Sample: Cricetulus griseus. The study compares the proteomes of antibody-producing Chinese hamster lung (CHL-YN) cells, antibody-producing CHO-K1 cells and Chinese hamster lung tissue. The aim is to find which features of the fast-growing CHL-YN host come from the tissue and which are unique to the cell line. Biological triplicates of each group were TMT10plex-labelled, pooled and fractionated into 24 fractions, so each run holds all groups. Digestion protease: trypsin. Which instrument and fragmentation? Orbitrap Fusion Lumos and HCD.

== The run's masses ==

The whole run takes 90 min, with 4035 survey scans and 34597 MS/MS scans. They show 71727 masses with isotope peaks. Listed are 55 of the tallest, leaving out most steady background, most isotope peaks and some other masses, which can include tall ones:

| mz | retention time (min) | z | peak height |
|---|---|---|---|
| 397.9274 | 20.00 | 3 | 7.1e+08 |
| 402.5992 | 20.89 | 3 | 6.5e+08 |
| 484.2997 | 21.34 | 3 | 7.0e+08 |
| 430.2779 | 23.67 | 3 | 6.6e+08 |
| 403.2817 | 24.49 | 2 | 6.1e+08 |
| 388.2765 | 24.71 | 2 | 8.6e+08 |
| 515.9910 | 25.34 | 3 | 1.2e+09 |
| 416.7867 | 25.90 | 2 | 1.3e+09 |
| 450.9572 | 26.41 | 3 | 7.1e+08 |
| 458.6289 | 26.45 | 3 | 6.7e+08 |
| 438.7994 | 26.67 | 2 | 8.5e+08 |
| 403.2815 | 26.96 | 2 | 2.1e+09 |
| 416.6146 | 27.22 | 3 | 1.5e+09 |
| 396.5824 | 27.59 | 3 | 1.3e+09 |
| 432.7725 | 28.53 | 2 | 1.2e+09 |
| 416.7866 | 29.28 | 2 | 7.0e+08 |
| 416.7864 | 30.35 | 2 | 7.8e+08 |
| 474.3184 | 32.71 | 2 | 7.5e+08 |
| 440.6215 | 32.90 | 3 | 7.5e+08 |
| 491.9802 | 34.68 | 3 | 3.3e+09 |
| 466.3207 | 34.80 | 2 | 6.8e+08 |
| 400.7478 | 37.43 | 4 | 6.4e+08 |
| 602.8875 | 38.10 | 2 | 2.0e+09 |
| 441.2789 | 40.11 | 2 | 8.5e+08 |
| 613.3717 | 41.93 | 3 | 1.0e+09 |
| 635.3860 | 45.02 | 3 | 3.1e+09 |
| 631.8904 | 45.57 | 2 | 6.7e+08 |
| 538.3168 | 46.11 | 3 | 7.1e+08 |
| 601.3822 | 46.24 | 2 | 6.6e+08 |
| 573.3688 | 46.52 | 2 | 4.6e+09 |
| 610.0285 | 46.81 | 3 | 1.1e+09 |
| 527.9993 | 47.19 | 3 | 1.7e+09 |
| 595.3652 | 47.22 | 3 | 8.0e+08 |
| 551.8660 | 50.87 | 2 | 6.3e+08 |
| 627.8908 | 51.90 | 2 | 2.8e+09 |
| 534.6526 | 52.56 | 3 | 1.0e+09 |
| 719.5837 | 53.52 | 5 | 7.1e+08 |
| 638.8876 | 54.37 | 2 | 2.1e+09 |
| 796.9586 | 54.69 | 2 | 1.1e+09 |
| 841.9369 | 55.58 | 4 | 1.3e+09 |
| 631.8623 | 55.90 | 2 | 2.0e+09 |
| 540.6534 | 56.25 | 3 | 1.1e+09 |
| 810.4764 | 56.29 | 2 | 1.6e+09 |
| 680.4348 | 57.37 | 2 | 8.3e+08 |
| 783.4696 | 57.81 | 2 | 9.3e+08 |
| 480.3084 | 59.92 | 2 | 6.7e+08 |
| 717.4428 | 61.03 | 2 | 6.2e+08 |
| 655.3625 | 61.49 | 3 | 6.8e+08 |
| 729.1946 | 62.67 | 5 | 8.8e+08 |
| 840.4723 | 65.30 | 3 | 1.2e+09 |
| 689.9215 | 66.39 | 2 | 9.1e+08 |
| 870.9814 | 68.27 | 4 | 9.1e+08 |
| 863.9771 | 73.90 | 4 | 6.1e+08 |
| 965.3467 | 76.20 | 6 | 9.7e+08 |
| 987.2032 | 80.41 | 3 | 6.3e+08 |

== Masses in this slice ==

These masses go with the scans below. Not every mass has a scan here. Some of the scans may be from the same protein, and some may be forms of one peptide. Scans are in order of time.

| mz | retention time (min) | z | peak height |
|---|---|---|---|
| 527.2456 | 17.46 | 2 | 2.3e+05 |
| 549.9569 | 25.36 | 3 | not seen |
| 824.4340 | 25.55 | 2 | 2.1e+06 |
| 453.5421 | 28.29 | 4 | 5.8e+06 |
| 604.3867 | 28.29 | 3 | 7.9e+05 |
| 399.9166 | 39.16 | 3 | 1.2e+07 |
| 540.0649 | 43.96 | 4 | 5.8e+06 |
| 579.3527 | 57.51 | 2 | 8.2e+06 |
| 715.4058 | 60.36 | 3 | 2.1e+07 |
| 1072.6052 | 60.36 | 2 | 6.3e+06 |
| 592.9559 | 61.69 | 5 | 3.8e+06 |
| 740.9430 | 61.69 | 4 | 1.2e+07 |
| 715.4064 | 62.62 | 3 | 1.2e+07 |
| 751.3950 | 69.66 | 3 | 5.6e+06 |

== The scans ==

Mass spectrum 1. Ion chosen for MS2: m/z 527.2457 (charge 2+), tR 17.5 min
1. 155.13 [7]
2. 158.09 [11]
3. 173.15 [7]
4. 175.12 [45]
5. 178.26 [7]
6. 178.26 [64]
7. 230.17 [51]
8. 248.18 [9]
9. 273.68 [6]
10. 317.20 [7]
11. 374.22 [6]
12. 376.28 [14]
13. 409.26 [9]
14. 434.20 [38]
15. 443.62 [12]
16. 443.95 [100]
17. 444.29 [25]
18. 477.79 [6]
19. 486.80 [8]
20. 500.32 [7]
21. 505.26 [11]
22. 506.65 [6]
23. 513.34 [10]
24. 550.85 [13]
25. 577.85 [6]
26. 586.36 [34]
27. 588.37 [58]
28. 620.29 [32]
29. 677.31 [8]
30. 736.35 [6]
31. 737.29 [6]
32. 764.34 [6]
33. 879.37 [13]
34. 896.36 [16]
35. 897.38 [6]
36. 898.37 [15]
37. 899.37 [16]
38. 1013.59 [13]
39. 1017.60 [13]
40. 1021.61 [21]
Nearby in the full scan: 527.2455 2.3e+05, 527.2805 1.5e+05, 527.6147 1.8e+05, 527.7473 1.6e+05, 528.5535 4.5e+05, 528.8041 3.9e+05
Match: [TMT6plex]-SGMDGSDR
Estimated probability: 99%
Peaks accounted for: y1-NH3 158.09 | y1 175.12 | tag ion 230.17 | b1 317.20 | b2 374.22 | y4 434.20 | b3 505.26 | b4 620.29 | b5 677.31 | a6 736.35 | y7 737.29 | b6 764.34 | b7 879.37

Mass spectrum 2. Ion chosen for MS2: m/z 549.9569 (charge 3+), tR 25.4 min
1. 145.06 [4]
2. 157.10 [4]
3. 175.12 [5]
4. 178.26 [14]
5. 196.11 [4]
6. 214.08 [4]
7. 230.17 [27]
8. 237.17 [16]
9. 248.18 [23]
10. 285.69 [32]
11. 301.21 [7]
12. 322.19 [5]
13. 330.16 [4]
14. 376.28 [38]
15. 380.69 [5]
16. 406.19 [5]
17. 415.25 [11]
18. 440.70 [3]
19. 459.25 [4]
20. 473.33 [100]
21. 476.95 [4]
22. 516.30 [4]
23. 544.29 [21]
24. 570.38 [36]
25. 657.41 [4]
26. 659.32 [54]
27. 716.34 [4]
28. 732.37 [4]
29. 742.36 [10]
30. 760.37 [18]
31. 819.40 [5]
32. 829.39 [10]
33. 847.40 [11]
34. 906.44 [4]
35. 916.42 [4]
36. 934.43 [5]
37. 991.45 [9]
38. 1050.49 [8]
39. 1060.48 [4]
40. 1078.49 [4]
Match: [TMT6plex]-ANEDTSSGSPPK[TMT6plex]
Estimated probability: 99%
Peaks accounted for: internal SG 145.06 | tag ion 230.17 | y2^2+ 237.17 | y3^2+ 285.69 | b1 301.21 | y1 376.28 | b2 415.25 | y2 473.33 | a3 516.30 | b3 544.29 | y3 570.38 | y4 657.41 | b4 659.32 | a5 732.37 | b5-H2O 742.36 | b5 760.37 | a6 819.40 | b6-H2O 829.39 | b6 847.40 | a7 906.44 | b7-H2O 916.42 | b7 934.43 | b8 991.45 | a9 1050.49 | b9-H2O 1060.48 | b9 1078.49

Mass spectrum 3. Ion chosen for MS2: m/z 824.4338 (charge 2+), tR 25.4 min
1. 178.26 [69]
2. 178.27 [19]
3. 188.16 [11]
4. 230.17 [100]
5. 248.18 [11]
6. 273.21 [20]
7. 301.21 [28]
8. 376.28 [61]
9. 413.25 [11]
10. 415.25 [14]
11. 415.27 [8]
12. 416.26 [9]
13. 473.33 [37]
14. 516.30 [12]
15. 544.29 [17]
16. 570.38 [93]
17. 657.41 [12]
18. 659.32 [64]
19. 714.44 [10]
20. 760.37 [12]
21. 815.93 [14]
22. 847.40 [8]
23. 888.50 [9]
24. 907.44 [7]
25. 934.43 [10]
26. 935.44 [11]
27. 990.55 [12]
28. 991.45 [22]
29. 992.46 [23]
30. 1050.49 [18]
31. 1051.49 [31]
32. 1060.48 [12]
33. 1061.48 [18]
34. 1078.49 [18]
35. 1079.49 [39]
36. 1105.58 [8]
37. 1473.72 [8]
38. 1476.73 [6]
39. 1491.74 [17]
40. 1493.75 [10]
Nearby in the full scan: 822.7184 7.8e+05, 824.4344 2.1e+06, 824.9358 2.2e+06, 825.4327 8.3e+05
Same neutral mass as scan 2, in a different charge state and at about the same time. Recurring here: scan 2's b6, b7, b8, b9, y1, y2, y3 and y4.
Match: [TMT6plex]-ANEDTSSGSPPK[TMT6plex]
Estimated probability: 99%
Peaks accounted for: tag ion 230.17 | a1 273.21 | b1 301.21 | y1 376.28 | b2 415.25 | y2 473.33 | a3 516.30 | b3 544.29 | y3 570.38 | y4 657.41 | b4 659.32 | y5 714.44 | b5 760.37 | b6 847.40 | y7 888.50 | b7 934.43 | b7 isotope 935.44 | b8 991.45 | b8 isotope 992.46 | a9 1050.49 | b9-H2O 1060.48 | b9 1078.49

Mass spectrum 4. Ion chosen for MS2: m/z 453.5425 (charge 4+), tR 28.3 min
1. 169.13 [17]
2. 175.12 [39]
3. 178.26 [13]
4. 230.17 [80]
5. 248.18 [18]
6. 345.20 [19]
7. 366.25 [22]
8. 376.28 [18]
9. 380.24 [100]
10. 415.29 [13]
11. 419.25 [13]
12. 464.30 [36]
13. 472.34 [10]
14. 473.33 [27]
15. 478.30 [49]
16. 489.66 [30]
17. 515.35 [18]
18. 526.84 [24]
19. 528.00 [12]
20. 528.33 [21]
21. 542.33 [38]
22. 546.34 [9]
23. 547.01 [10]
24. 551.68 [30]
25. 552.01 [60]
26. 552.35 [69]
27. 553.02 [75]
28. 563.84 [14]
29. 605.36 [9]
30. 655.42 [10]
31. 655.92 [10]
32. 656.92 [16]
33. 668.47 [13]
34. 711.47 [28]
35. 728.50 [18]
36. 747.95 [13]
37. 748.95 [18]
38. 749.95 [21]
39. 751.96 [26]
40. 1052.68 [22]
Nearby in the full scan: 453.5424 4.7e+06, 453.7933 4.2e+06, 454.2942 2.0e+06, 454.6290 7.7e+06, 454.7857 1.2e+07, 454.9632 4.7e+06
Match: [TMT6plex]-DGK[TMT6plex]PVQPVK[TMT6plex]R
Estimated probability: 99%
Peaks accounted for: y1 175.12 | tag ion 230.17 | b1 345.20 | b3^2+ 380.24 | b5^2+ 478.30 | y9^3+ 489.66 | y2-NH3 515.35 | y7^2+ 526.84 | b6^2+ 542.33 | y4-NH3 711.47 | y4 728.50 | y7 1052.68

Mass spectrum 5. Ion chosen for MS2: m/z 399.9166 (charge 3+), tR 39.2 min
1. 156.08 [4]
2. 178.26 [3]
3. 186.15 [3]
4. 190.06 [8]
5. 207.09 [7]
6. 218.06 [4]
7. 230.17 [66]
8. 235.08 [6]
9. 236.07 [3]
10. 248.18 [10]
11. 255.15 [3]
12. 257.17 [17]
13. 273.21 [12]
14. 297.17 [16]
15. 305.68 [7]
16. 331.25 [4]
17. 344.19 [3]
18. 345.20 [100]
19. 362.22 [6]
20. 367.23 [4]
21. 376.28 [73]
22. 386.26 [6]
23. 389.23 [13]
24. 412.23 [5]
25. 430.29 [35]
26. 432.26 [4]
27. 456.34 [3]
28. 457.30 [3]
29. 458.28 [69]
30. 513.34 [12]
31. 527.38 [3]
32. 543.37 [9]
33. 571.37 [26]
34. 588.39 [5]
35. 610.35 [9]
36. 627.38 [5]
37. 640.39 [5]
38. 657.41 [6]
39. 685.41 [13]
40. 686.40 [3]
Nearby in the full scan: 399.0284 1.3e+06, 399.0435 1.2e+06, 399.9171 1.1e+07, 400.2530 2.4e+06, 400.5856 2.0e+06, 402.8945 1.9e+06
Match: [TMT6plex]-DLLGGHK[TMT6plex]
Estimated probability: 70%
Close rivals: something else (30%)
Peaks accounted for: tag ion 230.17 | y2^2+ 257.17 | y4-NH3^2+ 305.68 | b1 345.20 | y5-NH3^2+ 362.22 | y1 376.28 | a2 430.29 | b2 458.28 | y2 513.34 | a3 543.37 | b3 571.37 | y4-NH3 610.35 | y4 627.38 | a5 657.41 | b5 685.41

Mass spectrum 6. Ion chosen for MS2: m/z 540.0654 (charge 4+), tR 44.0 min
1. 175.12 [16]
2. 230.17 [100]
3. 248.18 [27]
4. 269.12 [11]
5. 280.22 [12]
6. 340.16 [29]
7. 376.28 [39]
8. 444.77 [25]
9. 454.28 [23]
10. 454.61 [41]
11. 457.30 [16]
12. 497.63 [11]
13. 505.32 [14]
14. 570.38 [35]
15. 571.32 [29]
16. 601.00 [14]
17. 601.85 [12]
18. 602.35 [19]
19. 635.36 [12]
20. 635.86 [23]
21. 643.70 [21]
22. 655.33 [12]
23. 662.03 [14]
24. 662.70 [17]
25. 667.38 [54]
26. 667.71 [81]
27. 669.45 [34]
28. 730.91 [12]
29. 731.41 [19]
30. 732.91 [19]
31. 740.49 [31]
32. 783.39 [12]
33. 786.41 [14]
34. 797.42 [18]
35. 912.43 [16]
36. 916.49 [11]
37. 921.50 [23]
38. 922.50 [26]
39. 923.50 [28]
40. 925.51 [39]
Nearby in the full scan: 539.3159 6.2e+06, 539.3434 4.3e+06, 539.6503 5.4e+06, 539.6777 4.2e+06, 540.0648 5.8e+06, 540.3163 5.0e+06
Match: [TMT6plex]-K[TMT6plex]WDK[TMT6plex]DEYEK[TMT6plex]
Estimated probability: 90%
Peaks accounted for: tag ion 230.17 | y1 376.28 | b3^2+ 444.77 | b5^3+ 454.28 | y2 505.32 | y6^2+ 635.36 | y4 797.42

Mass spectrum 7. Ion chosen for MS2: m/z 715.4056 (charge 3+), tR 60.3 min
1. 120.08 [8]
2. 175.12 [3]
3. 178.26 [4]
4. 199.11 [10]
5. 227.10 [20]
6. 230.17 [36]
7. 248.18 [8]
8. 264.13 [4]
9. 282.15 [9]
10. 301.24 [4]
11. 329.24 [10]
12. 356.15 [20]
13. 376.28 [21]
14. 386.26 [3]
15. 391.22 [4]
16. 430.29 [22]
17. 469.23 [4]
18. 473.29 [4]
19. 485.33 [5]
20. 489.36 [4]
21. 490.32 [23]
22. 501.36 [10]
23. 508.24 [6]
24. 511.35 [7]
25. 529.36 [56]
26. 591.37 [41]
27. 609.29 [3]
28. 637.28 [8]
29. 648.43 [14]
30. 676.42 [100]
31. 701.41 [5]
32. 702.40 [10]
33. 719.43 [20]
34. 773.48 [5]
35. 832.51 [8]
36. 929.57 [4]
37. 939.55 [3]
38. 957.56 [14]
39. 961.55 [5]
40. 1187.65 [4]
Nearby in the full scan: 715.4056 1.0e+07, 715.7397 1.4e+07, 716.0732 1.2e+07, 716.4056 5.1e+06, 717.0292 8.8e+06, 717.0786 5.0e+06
Match: [TMT6plex]-VTVFPPSPEELQTNK[TMT6plex]
Estimated probability: 99%
Peaks accounted for: immonium F 120.08 | internal PE-CO 199.11 | internal PE 227.10 | tag ion 230.17 | internal PPS-H2O 264.13 | internal PPS 282.15 | a1 301.24 | b1 329.24 | internal PEE 356.15 | y1 376.28 | b2 430.29 | internal PEEL 469.23 | y2-NH3 473.29 | y2 490.32 | a3 501.36 | internal PPSPE 508.24 | b3-H2O 511.35 | b3 529.36 | y3 591.37 | internal PPSPEE 637.28 | a4 648.43 | b4 676.42 | y4-H2O 701.41 | y4-NH3 702.40 | y4 719.43 | b5 773.48 | y5 832.51 | a7 929.57 | b7-H2O 939.55 | b7 957.56 | y6 961.55 | y8 1187.65

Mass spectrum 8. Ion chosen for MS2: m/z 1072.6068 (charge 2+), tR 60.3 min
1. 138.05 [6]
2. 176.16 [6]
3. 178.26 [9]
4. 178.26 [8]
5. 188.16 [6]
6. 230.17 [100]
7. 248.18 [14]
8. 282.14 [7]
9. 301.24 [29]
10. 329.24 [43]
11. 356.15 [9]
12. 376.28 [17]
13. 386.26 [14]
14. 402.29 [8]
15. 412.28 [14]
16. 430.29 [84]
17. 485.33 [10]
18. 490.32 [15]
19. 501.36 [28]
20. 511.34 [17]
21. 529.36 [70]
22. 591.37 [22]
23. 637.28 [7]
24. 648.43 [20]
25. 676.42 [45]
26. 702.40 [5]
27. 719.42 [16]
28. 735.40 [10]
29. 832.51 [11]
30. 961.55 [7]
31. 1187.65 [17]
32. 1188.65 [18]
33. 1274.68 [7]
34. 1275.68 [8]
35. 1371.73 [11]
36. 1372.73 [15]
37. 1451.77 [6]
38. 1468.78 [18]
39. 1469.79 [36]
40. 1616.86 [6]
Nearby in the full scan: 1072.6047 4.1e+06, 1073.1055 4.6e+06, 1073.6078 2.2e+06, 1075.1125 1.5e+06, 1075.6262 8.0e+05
Same neutral mass as scan 7, in a different charge state and at about the same time. Recurring here: scan 7's b4, y1, y2, y3, y4, y5, y6 and y8.
Match: [TMT6plex]-VTVFPPSPEELQTNK[TMT6plex]
Estimated probability: 99%
Peaks accounted for: tag ion 230.17 | internal PPS 282.14 | a1 301.24 | b1 329.24 | internal PEE 356.15 | y1 376.28 | a2 402.29 | b2-H2O 412.28 | b2 430.29 | y2 490.32 | a3 501.36 | b3-H2O 511.34 | b3 529.36 | y3 591.37 | internal PPSPEE 637.28 | a4 648.43 | b4 676.42 | y4-NH3 702.40 | y4 719.42 | y5 832.51 | y6 961.55 | y8 1187.65 | y8 isotope 1188.65 | y9 1274.68 | y9 isotope 1275.68 | y10 1371.73 | y10 isotope 1372.73 | y11-NH3 1451.77 | y11 1468.78

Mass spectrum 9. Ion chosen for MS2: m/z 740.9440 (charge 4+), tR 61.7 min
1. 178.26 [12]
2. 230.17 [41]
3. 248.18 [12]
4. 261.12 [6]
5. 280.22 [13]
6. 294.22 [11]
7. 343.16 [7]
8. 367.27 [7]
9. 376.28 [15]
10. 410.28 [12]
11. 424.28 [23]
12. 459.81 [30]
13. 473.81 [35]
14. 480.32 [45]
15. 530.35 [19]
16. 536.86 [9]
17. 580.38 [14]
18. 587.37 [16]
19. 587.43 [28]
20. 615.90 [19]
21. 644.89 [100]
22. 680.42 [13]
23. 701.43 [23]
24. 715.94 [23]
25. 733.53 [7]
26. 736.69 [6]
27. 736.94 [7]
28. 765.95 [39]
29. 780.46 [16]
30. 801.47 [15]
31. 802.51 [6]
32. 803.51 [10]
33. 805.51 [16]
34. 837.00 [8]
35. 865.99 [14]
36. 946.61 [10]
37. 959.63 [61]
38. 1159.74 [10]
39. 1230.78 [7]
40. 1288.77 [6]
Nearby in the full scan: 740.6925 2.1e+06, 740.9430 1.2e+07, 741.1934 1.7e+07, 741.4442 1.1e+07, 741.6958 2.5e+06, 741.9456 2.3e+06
Match: [TMT6plex]-K[TMT6plex]PYVLNDLEAEASLPEK[TMT6plex]K[TMT6plex]
Estimated probability: 99%
Peaks accounted for: tag ion 230.17 | internal PY 261.12 | b1^2+ 294.22 | internal LND 343.16 | y2^2+ 367.27 | y1 376.28 | b3^2+ 424.28 | b4^2+ 473.81 | y4^2+ 480.32 | b5^2+ 530.35 | y5^2+ 536.86 | y6^2+ 580.38 | b6^2+ 587.37 | b1 587.43 | y7^2+ 615.90 | b7^2+ 644.89 | y8^2+ 680.42 | b8^2+ 701.43 | y9^2+ 715.94 | y2 733.53 | precursor-NH3^4+ 736.69 | precursor-NH3^4+ isotope 736.94 | b9^2+ 765.95 | y10^2+ 780.46 | b10^2+ 801.47 | y11^2+ 837.00 | b11^2+ 865.99 | b4 946.61 | y4 959.63 | y6 1159.74 | y7 1230.78 | b7 1288.77

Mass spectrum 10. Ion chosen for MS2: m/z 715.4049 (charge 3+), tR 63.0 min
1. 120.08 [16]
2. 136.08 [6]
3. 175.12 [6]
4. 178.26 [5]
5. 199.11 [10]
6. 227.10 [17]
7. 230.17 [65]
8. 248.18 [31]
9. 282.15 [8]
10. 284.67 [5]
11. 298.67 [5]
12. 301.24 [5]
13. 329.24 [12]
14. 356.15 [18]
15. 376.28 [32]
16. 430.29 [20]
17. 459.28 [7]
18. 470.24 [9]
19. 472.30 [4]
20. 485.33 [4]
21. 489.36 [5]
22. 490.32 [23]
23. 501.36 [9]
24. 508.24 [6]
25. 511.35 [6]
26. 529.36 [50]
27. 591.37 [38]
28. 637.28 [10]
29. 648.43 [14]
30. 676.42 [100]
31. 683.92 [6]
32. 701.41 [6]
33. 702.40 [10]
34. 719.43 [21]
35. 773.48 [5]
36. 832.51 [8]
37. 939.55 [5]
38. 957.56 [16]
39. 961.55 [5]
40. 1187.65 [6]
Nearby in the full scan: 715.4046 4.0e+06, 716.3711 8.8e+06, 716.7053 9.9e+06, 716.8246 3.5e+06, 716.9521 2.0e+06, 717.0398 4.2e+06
The same precursor as scan 7, but 3 min later. Shared peaks include that scan's b7, y1, y2, y3, y4, y5, y6 and y8.
Match: [TMT6plex]-VTVFPPSPEELQTNK[TMT6plex]
Estimated probability: 99%
Peaks accounted for: immonium F 120.08 | internal PE-CO 199.11 | internal PE 227.10 | tag ion 230.17 | internal PPS 282.15 | a1 301.24 | b1 329.24 | internal PEE 356.15 | y1 376.28 | b2 430.29 | y2 490.32 | a3 501.36 | internal PPSPE 508.24 | b3-H2O 511.35 | b3 529.36 | y3 591.37 | internal PPSPEE 637.28 | a4 648.43 | b4 676.42 | y4-H2O 701.41 | y4-NH3 702.40 | y4 719.43 | b5 773.48 | y5 832.51 | b7-H2O 939.55 | b7 957.56 | y6 961.55 | y8 1187.65

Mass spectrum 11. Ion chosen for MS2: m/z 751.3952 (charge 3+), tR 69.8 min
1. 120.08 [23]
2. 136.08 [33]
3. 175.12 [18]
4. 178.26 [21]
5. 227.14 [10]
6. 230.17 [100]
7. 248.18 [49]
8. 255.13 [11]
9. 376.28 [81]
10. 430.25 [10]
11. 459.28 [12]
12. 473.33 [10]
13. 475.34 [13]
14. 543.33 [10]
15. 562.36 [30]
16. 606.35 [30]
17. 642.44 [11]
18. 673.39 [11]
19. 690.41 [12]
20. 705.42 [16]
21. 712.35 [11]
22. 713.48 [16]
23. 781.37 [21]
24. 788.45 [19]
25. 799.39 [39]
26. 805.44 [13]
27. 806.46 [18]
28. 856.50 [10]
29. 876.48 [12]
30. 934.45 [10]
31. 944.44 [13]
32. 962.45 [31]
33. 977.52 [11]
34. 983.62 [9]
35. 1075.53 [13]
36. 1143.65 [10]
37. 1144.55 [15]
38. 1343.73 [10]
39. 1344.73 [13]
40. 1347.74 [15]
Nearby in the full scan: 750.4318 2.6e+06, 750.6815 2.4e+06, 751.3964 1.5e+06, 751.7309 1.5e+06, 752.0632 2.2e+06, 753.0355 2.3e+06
Match: [TMT6plex]-YMTSSYLSLTADQWK[TMT6plex]
Estimated probability: 99%
Peaks accounted for: immonium Y 136.08 | tag ion 230.17 | y1 376.28 | y2 562.36 | y3-NH3 673.39 | y3 690.41 | b4 712.35 | b5-H2O 781.37 | b5 799.39 | y4 805.44 | y5 876.48 | a6 934.45 | b6-H2O 944.44 | b6 962.45 | y6 977.52 | b7 1075.53 | b8-H2O 1144.55

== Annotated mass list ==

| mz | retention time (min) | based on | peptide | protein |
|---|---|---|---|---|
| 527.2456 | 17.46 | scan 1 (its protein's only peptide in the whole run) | [TMT6plex]-SGMDGSDR | Lrp4 (rests on one peptide) |
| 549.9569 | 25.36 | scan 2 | [TMT6plex]-ANEDTSSGSPPK[TMT6plex] | Api5 |
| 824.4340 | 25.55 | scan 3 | [TMT6plex]-ANEDTSSGSPPK[TMT6plex] | Api5 |
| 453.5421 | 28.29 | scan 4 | [TMT6plex]-DGK[TMT6plex]PVQPVK[TMT6plex]R | Zmat2 |
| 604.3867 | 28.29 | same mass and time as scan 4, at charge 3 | [TMT6plex]-DGK[TMT6plex]PVQPVK[TMT6plex]R | Zmat2 |
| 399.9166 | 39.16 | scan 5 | [TMT6plex]-DLLGGHK[TMT6plex] (uncertain) | - |
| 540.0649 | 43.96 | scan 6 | [TMT6plex]-K[TMT6plex]WDK[TMT6plex]DEYEK[TMT6plex] | Zmat2 |
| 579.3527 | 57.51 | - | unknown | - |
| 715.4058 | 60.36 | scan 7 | [TMT6plex]-VTVFPPSPEELQTNK[TMT6plex] | Ig lambda chain V-I region BL2-like protein (A0A061I2N9) |
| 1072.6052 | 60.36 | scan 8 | [TMT6plex]-VTVFPPSPEELQTNK[TMT6plex] | Ig lambda chain V-I region BL2-like protein (A0A061I2N9) |
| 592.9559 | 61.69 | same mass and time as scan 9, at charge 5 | [TMT6plex]-K[TMT6plex]PYVLNDLEAEASLPEK[TMT6plex]K[TMT6plex] | Nop16 |
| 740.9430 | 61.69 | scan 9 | [TMT6plex]-K[TMT6plex]PYVLNDLEAEASLPEK[TMT6plex]K[TMT6plex] | Nop16 |
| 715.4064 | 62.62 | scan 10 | [TMT6plex]-VTVFPPSPEELQTNK[TMT6plex] | Ig lambda chain V-I region BL2-like protein (A0A061I2N9) |
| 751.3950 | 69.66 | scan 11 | [TMT6plex]-YMTSSYLSLTADQWK[TMT6plex] | Ig lambda chain V-I region BL2-like protein (A0A061I2N9) |

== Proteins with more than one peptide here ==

- Scans 4 and 6: 2 peptides of Zinc finger matrin-type protein 2 (Zmat2, G3I598). These scans cover residues 15-23 and 37-46 of its 199 residues.
- Scans 7, 8, 10 and 11: 2 peptides of Ig lambda chain V-I region BL2-like protein (H671_4g13071, A0A061I2N9). These scans cover residues 8-22 and 64-78 of its 207 residues.